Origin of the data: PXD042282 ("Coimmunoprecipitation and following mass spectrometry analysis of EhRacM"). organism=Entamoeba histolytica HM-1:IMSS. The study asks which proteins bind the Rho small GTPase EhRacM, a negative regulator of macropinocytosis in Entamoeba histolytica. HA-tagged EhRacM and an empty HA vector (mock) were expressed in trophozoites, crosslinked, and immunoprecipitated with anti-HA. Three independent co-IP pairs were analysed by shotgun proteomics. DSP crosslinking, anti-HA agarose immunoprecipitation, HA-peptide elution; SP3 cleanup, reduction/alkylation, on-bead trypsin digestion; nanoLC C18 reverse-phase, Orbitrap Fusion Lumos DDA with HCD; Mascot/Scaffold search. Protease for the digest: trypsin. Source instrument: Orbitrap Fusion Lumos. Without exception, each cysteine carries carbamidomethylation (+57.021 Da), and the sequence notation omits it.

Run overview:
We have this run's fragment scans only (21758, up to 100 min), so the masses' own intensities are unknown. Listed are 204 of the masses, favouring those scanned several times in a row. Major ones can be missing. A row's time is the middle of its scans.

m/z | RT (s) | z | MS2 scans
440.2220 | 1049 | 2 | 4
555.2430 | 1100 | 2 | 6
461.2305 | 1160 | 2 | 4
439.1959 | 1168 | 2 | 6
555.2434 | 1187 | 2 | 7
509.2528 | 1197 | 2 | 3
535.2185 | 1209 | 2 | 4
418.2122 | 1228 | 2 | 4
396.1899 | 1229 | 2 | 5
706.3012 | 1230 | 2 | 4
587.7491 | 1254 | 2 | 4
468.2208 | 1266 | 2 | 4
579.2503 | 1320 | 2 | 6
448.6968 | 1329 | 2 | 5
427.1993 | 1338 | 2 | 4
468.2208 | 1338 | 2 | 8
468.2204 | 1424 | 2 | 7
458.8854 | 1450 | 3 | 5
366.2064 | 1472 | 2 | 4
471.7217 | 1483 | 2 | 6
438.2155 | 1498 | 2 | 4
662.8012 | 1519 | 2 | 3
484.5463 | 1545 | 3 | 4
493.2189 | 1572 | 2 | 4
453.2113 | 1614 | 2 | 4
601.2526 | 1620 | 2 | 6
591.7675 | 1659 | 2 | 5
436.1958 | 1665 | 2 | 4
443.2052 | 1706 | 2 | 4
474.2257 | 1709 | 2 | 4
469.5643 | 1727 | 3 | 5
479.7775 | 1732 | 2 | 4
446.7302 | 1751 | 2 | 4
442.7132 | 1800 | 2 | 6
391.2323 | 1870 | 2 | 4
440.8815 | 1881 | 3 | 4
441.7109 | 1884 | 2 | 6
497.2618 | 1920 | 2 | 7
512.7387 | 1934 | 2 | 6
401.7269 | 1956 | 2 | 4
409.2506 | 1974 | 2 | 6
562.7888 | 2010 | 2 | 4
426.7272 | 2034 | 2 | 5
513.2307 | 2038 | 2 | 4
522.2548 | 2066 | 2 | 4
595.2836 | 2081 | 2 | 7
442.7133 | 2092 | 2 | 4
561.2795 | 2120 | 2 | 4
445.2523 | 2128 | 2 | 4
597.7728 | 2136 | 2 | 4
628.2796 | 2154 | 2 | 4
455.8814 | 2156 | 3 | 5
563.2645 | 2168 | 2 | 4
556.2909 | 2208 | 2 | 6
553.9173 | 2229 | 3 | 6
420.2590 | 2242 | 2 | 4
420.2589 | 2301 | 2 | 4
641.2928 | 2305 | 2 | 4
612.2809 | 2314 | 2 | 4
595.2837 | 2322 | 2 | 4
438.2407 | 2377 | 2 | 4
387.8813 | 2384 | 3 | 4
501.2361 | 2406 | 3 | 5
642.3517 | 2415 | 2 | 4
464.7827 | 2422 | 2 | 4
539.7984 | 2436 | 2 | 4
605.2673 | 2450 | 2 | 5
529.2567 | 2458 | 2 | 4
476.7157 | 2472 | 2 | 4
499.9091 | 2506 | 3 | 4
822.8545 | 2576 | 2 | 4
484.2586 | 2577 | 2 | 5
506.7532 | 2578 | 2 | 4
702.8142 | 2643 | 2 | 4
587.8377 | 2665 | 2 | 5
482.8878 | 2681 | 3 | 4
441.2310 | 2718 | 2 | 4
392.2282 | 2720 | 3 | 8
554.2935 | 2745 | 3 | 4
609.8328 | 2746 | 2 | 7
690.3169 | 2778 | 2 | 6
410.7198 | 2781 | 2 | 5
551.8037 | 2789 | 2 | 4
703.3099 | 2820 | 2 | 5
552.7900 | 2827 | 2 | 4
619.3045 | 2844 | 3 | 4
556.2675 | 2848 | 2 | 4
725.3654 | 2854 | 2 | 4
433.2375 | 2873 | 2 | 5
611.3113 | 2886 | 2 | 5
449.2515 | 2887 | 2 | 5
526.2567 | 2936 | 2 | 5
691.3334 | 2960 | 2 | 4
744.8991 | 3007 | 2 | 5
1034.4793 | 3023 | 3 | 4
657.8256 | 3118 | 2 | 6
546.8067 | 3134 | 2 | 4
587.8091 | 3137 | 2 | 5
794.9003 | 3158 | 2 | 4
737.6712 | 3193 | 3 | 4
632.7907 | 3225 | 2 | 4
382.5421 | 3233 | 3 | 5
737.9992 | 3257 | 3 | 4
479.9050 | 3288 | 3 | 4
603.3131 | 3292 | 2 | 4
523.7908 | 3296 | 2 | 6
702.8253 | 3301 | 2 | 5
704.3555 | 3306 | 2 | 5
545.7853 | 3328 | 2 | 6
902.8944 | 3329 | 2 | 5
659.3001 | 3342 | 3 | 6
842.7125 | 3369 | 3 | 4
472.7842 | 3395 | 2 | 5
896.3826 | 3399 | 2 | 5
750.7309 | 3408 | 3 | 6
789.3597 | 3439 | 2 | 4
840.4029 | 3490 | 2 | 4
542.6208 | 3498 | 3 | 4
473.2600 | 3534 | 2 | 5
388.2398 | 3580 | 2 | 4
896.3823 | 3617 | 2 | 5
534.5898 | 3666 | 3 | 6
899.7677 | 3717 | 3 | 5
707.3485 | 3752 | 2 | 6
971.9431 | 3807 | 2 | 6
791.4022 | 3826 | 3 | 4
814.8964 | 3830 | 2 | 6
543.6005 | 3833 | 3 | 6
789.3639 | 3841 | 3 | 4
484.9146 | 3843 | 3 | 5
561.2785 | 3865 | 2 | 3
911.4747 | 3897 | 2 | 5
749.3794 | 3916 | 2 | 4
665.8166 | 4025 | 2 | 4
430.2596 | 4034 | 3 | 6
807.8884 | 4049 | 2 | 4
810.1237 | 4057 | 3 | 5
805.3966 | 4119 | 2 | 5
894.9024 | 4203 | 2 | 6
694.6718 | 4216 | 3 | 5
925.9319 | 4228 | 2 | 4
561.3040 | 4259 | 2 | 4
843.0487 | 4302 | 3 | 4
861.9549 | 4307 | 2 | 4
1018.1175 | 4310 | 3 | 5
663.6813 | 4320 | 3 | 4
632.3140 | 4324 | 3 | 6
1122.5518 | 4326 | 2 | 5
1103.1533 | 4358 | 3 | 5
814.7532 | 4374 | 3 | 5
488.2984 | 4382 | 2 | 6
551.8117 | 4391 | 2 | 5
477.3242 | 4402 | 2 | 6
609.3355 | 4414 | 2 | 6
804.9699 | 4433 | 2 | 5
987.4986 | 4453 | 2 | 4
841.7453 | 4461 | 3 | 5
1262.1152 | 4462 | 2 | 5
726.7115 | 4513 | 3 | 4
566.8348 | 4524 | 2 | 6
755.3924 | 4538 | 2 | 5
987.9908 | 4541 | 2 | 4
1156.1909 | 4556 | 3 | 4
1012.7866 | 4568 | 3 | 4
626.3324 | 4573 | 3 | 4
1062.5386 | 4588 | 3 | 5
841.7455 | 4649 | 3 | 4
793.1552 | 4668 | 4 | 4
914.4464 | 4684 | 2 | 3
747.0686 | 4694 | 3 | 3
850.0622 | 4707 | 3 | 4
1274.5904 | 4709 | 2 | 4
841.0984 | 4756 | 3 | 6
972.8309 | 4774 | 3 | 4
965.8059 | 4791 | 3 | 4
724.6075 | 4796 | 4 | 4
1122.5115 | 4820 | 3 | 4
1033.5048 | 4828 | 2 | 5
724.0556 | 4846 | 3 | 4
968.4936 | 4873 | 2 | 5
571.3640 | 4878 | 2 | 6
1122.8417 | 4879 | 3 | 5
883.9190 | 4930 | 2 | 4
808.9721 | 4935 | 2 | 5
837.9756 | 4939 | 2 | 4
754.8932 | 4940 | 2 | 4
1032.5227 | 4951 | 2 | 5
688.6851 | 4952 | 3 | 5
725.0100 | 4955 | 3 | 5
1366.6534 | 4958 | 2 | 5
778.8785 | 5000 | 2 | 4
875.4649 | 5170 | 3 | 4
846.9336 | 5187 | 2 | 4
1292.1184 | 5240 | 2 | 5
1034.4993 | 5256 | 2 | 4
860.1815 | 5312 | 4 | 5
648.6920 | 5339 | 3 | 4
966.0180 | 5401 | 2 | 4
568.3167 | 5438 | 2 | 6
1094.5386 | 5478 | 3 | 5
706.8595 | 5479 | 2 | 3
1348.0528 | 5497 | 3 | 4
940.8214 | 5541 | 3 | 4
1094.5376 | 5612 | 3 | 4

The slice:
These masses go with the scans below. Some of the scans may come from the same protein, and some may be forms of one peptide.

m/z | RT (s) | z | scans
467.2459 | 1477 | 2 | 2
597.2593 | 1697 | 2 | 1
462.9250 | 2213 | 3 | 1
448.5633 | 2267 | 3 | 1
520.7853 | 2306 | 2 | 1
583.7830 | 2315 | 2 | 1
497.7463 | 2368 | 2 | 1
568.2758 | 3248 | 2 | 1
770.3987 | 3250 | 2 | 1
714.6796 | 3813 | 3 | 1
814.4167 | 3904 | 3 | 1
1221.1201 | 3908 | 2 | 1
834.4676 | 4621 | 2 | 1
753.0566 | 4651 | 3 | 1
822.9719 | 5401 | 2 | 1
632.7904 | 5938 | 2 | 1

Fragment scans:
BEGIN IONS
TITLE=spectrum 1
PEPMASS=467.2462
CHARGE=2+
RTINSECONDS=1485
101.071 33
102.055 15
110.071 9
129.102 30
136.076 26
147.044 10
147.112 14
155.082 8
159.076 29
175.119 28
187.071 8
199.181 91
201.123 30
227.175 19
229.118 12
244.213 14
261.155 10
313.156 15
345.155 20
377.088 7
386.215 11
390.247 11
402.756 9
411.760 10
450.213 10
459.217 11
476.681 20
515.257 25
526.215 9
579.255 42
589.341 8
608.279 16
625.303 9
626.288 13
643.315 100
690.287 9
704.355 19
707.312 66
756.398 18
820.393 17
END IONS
Best hit: LLQEQM(ox)R (0.99)
Annotation: 643.315 y5-CH4SO, 199.181 a2, 707.312 y5, 579.255 y4, 101.071 Imm-Q, 175.119 y1, 515.257 y4-CH4SO, 345.155 y5-H2O^2, 227.175 b2, 756.398 y6-CH4SO, 820.393 y6, 102.055 Imm-E, 386.215 y3-CH4SO, 450.213 y3, 690.287 y5-NH3

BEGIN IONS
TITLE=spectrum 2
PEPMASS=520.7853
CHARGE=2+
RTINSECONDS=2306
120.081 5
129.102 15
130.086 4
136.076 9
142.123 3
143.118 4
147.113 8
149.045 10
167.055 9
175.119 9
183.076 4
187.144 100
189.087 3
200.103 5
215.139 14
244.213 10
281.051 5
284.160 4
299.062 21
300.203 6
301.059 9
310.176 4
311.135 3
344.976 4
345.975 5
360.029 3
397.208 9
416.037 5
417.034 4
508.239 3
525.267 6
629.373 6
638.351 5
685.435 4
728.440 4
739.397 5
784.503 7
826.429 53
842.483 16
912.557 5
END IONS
Best hit: TISTIQSYK (0.99)
Annotation: 187.144 a2, 826.429 y7, 129.102 y1-H2O, 215.139 b2, 397.208 y3, 136.076 Imm-Y, 147.113 y1, 525.267 y4, 638.351 y5, 739.397 y6, 310.176 y2, 284.160 b3-H2O, 130.086 y1-NH3, 508.239 y4-NH3, 189.087 int. ST

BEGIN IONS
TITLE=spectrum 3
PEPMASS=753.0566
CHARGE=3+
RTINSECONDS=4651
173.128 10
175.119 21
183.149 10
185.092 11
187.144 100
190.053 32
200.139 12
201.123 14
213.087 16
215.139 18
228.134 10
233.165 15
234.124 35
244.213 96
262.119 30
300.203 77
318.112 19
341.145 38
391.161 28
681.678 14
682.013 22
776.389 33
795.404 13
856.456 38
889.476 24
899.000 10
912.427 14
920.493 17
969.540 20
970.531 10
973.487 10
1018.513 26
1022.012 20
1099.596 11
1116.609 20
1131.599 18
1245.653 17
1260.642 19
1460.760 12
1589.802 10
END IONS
Best hit: TIPDQIESLELELSEEQKR (0.99)
Annotation: 187.144 a2, 341.145 int. PDQ, 776.389 y6, 1018.513 y8, 889.476 y7, 682.013 y17^3+i, 175.119 y1, 1022.012 y17^2, 1260.642 y10, 215.139 b2, 1131.599 y9, 681.678 y17^3, 795.404 y13^2, 1460.760 y12, 1589.802 y13, 973.487 y16^2

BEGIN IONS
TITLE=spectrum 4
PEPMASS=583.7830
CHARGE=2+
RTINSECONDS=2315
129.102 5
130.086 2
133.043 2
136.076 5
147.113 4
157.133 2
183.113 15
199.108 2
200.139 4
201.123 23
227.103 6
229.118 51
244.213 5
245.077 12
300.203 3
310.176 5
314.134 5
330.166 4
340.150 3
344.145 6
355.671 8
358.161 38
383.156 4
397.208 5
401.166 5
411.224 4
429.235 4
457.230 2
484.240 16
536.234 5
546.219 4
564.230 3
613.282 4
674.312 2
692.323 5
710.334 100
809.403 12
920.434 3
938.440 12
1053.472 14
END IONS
Best hit: LDEVPESSYK (0.99)
Annotation: 710.334 y6, 229.118 b2, 358.161 b3, 201.123 a2, 484.240 y4, 1053.472 y9, 809.403 y7, 245.077 int. DE, 938.440 y8, 355.671 y6^2, 344.145 int. DEV, 227.103 int. PE, 129.102 y1-H2O, 397.208 y3, 692.323 y6-H2O, 136.076 Imm-Y, 314.134 int. PES, 401.166 int. PESS, 310.176 y2, 613.282 y5, 147.113 y1, 429.235 a4, 330.166 a3, 920.434 y8-H2O, 564.230 int. PESSY, 340.150 b3-H2O, 130.086 y1-NH3, 199.108 int. PE-CO, 457.230 b4

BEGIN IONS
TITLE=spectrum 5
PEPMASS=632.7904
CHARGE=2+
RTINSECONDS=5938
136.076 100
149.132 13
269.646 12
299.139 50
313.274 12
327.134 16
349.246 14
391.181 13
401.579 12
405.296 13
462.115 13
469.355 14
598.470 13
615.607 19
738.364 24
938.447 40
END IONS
Best hit: YYAEFTVDEK (0.90)
Annotation: 136.076 Imm-Y, 299.139 a2, 938.447 y8, 738.364 y6, 327.134 b2, 391.181 y3

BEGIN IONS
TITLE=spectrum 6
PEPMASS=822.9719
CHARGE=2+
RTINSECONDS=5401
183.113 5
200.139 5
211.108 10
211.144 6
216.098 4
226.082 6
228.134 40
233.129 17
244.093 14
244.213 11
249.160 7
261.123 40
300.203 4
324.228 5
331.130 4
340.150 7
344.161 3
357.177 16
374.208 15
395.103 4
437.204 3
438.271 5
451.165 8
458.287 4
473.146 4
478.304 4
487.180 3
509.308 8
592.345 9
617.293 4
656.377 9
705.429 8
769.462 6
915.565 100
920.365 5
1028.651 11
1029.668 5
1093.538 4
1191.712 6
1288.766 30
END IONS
Best hit: INEPYIPLINAFLK (0.99)
Annotation: 915.565 y8, 261.123 int. PY, 228.134 b2, 1288.766 y11, 233.129 int. PY-CO, 357.177 b3, 374.208 int. PYI, 244.093 int. NE, 1028.651 y9, 211.108 b2-NH3, 592.345 y5, 656.377 int. PLINAF, 509.308 int. PLINA, 705.429 y6, 340.150 b3-NH3, 226.082 int. NE-H2O, 211.144 int. IP, 1191.712 y10, 200.139 a2, 438.271 int. PLIN, 324.228 int. IPL, 216.098 int. NE-CO, 458.287 y8^2, 478.304 y4, 617.293 b5, 437.204 b4-NH3

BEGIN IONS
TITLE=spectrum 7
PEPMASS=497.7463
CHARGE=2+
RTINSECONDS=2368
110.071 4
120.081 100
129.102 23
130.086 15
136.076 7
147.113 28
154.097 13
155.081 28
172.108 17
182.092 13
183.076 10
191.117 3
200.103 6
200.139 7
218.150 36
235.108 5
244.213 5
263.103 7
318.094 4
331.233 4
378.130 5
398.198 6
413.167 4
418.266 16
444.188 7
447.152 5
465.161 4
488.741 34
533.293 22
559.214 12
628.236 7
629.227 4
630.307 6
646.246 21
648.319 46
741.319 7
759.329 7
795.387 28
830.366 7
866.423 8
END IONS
Best hit: QAFDDSIAK (0.99)
Annotation: 120.081 Imm-F, 648.319 y6, 218.150 y2, 488.741 precursor-H2O^2, 147.113 y1, 795.387 y7, 129.102 y1-H2O, 533.293 y5, 646.246 b6-H2O, 172.108 a2, 418.266 y4, 130.086 y1-NH3, 182.092 b2-H2O, 559.214 b5-H2O, 183.076 b2-NH3, 866.423 y8, 263.103 int. FD, 200.139 y2-H2O, 759.329 b7-H2O, 444.188 b4-H2O, 830.366 b8-H2O, 200.103 b2, 398.198 y7^2, 630.307 y6-H2O, 235.108 int. FD-CO, 378.130 int. FDD, 318.094 int. DDS, 465.161 int. FDDS, 331.233 y3

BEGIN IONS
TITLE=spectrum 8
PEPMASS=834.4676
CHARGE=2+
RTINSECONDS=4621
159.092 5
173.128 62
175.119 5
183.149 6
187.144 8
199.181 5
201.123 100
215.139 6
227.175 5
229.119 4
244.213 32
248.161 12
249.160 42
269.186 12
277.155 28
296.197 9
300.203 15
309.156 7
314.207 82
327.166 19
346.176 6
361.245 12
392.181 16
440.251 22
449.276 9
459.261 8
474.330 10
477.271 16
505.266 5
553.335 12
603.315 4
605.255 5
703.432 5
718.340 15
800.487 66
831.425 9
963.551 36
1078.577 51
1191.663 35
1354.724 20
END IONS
Best hit: SLLYIDYPTQIITK (0.99)
Annotation: 201.123 b2, 314.207 b3, 800.487 y7, 173.128 a2, 1078.577 y9, 249.160 int. LY-CO, 963.551 y8, 1191.663 y10, 277.155 int. LY, 440.251 int. PTQI, 1354.724 y11, 327.166 int. PTQ, 477.271 b4, 392.181 int. YID, 361.245 y3, 553.335 int. PTQII, 248.161 y2, 474.330 y4, 449.276 a4, 296.197 b3-H2O, 459.261 b4-H2O, 187.144 int. IT-CO, 309.156 int. PTQ-H2O, 215.139 int. IT, 199.181 int. LL-CO, 505.266 int. LYID, 227.175 int. LL, 703.432 y6, 229.119 int. ID

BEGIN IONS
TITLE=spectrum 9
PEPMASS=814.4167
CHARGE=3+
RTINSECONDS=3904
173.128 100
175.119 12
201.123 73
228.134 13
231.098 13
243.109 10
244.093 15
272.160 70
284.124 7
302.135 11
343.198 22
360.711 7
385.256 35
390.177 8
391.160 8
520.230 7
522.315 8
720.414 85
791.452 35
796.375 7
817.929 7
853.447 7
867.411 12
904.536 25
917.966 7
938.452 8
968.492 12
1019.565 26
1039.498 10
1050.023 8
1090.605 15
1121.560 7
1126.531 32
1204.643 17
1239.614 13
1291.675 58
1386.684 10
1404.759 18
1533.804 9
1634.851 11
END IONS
Best hit: SLAAYTEATEISNADLAPTHPIR (0.99)
Annotation: 173.128 a2, 720.414 y6, 201.123 b2, 272.160 b3, 1291.675 y12, 791.452 y7, 385.256 y3, 1019.565 y9, 904.536 y8, 343.198 b4, 1404.759 y13, 1204.643 y11, 1090.605 y10, 231.098 int. TE, 968.492 y18^2, 175.119 y1, 302.135 int. TEA, 1634.851 y15, 1533.804 y14, 522.315 y4, 1050.023 y19^2, 853.447 y16^2, 917.966 y17^2, 284.124 int. TEA-H2O, 817.929 y15^2, 360.711 y6^2
Probably mixed in: NQFISTAAYLGQCR, 2+, precursor 814.90. Ions: 243.109 b2, 390.177 b3, 520.230 y4, 796.375 y6, 867.411 y7, 938.452 y8, 1039.498 y9, 1126.531 y10, 1239.614 y11, 1386.684 y12

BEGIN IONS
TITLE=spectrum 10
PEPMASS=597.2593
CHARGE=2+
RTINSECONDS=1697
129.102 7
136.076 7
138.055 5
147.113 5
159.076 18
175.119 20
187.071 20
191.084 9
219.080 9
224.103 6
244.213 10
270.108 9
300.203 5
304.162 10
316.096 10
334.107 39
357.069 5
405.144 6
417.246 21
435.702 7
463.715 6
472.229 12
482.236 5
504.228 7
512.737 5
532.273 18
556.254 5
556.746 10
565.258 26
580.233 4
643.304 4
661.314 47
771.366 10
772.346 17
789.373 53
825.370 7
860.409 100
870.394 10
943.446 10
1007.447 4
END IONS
Best hit: DAM(ox)AQEDIER (0.99)
Annotation: 860.409 y7, 789.373 y6, 661.314 y5, 334.107 b3, 565.258 precursor-CH4SO^2, 417.246 y3, 175.119 y1, 187.071 b2, 159.076 a2, 532.273 y4, 772.346 y6-NH3, 472.229 y8-CH4SO^2, 304.162 y2, 316.096 b3-H2O, 771.366 y6-H2O, 943.446 y8-CH4SO, 270.108 b3-CH4SO, 191.084 int. AM(ox)-CO, 219.080 int. AM(ox), 504.228 y8^2, 405.144 b4, 1007.447 y8, 643.304 y5-H2O

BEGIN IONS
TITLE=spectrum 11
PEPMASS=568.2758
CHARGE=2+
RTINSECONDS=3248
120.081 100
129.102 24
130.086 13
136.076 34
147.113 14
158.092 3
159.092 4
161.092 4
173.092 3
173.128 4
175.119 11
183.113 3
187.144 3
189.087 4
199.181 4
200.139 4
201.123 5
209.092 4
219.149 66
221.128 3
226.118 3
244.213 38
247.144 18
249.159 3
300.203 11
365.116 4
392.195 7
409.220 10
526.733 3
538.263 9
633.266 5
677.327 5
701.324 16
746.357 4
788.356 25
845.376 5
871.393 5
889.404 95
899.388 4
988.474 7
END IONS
Best hit: FVTSYESFR (0.99)
Annotation: 120.081 Imm-F, 889.404 y7, 219.149 a2, 136.076 Imm-Y, 788.356 y6, 247.144 b2, 701.324 y5, 175.119 y1, 409.220 y3, 538.263 y4, 988.474 y8, 392.195 y3-NH3, 871.393 y7-H2O, 201.123 int. VT, 173.128 int. VT-CO, 189.087 int. TS, 161.092 int. TS-CO, 183.113 int. VT-H2O, 158.092 y1-NH3

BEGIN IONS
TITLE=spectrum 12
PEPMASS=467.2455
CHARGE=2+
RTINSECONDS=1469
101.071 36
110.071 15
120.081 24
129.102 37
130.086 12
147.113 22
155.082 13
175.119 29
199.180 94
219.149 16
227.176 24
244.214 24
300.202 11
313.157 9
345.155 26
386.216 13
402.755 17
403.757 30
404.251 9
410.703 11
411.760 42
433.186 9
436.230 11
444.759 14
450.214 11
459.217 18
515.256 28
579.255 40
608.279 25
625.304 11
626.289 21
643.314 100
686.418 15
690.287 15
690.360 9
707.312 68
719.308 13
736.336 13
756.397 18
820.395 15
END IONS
The same precursor as scan 1 and at about the same time. Recurring here: that scan's b2, y1, y3, y4, y5 and y6.
Best hit: LLQEQM(ox)R (0.99)
Annotation: 643.314 y5-CH4SO, 199.180 a2, 707.312 y5, 579.255 y4, 101.071 Imm-Q, 175.119 y1, 515.256 y4-CH4SO, 345.155 y5-H2O^2, 227.176 b2, 756.397 y6-CH4SO, 690.287 y5-NH3, 820.395 y6, 386.216 y3-CH4SO, 410.703 y6^2, 450.214 y3, 433.186 y3-NH3

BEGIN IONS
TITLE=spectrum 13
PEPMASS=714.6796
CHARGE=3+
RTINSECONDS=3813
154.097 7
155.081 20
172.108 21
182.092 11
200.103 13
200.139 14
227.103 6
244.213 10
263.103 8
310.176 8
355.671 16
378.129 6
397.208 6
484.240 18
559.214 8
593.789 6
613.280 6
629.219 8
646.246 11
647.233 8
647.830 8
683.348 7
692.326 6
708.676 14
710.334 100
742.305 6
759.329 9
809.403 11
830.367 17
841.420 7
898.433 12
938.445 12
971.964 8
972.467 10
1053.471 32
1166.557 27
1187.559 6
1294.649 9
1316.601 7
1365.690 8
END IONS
Relative to scan 4, this peptide measures about 975.47 Da heavier. The peaks in common include scan 4's y3, y4, y5, y6, y6^2, y7, y8 and y9.
Best hit: QAFDDSIAKLDEVPESSYK (0.99)
Annotation: 710.334 y6, 1053.471 y9, 1166.557 y10, 172.108 a2, 484.240 y4, 830.367 b8-H2O, 355.671 y6^2, 200.139 int. AK, 708.676 precursor-H2O^3, 200.103 b2, 898.433 y16^2, 938.445 y8, 809.403 y7, 182.092 b2-H2O, 646.246 b6-H2O, 972.467 y17^2+i, 1294.649 y11, 759.329 b7-H2O, 647.830 y11^2, 310.176 y2, 559.214 b5-H2O, 971.964 y17^2, 647.233 b6-NH3, 263.103 int. FD, 1365.690 y12, 1316.601 b12-NH3, 683.348 y12^2, 692.326 y6-H2O, 613.280 y5, 397.208 y3, 227.103 int. PE, 378.129 int. FDD, 1187.559 b11-NH3, 593.789 b11-H2O^2

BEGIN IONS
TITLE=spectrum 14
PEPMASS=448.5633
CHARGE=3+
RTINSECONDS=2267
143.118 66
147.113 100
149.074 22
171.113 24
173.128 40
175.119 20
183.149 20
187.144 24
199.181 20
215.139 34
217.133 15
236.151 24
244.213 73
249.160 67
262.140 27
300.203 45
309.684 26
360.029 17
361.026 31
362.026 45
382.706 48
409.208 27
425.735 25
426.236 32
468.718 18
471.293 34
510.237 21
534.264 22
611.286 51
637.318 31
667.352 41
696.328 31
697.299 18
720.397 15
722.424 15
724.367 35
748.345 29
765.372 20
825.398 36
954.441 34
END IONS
Best hit: YIIEKEEYEK (0.99)
Annotation: 147.113 y1, 249.160 a2, 825.398 y6, 954.441 y7, 534.264 y8^2, 697.299 y5, 468.718 y7-H2O^2

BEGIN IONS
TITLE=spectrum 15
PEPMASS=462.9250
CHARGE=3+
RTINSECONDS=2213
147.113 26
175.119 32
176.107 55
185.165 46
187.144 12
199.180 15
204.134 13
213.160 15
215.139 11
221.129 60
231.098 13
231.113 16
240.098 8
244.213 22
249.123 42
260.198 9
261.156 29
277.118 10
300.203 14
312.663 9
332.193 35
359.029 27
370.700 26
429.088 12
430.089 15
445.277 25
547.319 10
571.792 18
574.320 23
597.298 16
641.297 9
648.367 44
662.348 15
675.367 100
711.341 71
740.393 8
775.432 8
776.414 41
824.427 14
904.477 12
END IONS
Best hit: ILQQEIEETKR (0.90)
Annotation: 175.119 y1, 571.792 y9-H2O^2, 199.180 a2, 662.348 y5, 904.477 y7, 775.432 y6

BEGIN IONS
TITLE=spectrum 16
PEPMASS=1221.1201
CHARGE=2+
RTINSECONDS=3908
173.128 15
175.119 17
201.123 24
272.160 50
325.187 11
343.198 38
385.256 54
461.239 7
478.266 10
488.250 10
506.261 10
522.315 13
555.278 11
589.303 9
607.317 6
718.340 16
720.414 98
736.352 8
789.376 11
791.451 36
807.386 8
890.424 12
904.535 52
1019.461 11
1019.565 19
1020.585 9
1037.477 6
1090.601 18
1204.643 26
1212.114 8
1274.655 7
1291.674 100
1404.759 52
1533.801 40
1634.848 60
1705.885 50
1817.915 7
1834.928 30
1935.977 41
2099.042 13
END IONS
The same neutral mass as scan 9, at another charge and at about the same time. The peaks in common include that scan's y8, y9, y10, y11, y12, y13, y14 and y15.
Best hit: SLAAYTEATEISNADLAPTHPIR (0.99)
Annotation: 1291.674 y12, 720.414 y6, 1634.848 y15, 385.256 y3, 1404.759 y13, 904.535 y8, 272.160 b3, 1705.885 y16, 1935.977 y18, 1533.801 y14, 343.198 b4, 791.451 y7, 1834.928 y17, 1204.643 y11, 201.123 b2, 1019.565 y9, 1090.601 y10, 175.119 y1, 718.340 b7-H2O, 173.128 a2, 522.315 y4, 2099.042 y19, 890.424 b9-H2O, 325.187 b4-H2O, 789.376 b8-H2O, 1019.461 b10-H2O, 506.261 b5, 478.266 a5, 488.250 b5-H2O, 589.303 b6-H2O, 807.386 b8, 736.352 b7, 1212.114 precursor-H2O^2, 1274.655 y12-NH3, 1817.915 y17-NH3, 1037.477 b10

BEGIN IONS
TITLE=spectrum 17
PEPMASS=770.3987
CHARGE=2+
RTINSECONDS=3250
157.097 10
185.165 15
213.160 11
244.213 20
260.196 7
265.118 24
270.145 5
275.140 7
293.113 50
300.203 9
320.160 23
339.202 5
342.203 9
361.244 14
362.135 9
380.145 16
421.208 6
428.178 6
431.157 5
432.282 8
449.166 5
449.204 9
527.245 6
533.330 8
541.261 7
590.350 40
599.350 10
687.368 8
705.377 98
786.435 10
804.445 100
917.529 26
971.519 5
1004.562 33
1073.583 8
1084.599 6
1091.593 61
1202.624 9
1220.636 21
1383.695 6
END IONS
Best hit: AMDRYVNYVRPR (0.50); else something unlisted (0.50)
Annotation: 804.445 y6

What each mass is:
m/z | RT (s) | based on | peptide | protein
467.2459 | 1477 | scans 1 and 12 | LLQEQM(ox)R | Ras guanine nucleotide exchange factor, putative (C4LXJ2)
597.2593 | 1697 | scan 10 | DAM(ox)AQEDIER | Ras guanine nucleotide exchange factor, putative (C4LXJ2)
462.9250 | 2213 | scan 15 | ILQQEIEETKR | Ras guanine nucleotide exchange factor, putative (C4LXJ2)
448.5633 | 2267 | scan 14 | YIIEKEEYEK | Ras guanine nucleotide exchange factor, putative (C4LXJ2)
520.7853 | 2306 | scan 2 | TISTIQSYK | UDP-galactose transporter-related protein 1, putative (B1N4Q4)
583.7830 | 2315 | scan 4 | LDEVPESSYK | EHI_006810
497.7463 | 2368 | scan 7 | QAFDDSIAK | EHI_006810
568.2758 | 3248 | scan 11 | FVTSYESFR | Ras guanine nucleotide exchange factor, putative (C4LXJ2)
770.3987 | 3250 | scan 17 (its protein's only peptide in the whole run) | AMDRYVNYVRPR (uncertain) | 5'-3' exonuclease domain containing protein (C4MB93), if the peptide is right (rests on one peptide)
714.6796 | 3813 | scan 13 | QAFDDSIAKLDEVPESSYK | EHI_006810
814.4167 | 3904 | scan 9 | SLAAYTEATEISNADLAPTHPIR | EHI_006810
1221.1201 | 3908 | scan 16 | SLAAYTEATEISNADLAPTHPIR | EHI_006810
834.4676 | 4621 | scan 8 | SLLYIDYPTQIITK | UDP-galactose transporter-related protein 1, putative (B1N4Q4)
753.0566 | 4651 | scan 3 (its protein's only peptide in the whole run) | TIPDQIESLELELSEEQKR | Uncharacterized protein (C4LUP3) (rests on one peptide)
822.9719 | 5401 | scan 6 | INEPYIPLINAFLK | Ras guanine nucleotide exchange factor, putative (C4LXJ2)
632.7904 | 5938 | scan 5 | YYAEFTVDEK | EHI_006810 (or a close relative)

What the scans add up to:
- Scans 1, 6, 10, 11, 12, 14 and 15: 6 peptides of Ras guanine nucleotide exchange factor, putative (EHI_131260, C4LXJ2). These scans cover residues 267-276, 293-303, 318-324, 358-367, 859-867 and 1133-1146 of its 1226 residues.
- Scans 2 and 8: 2 peptides of UDP-galactose transporter-related protein 1, putative (EHI_041050, B1N4Q4). These scans cover residues 2-10 and 104-117 of its 335 residues.
- Scans 4, 5, 7, 9, 13 and 16: 5 peptides of 14-3-3 protein 3 (EHI_006810, P42650). These scans cover residues 132-141, 149-171 and 198-216 of its 240 residues. 1 of the peptides could also come from a close relative.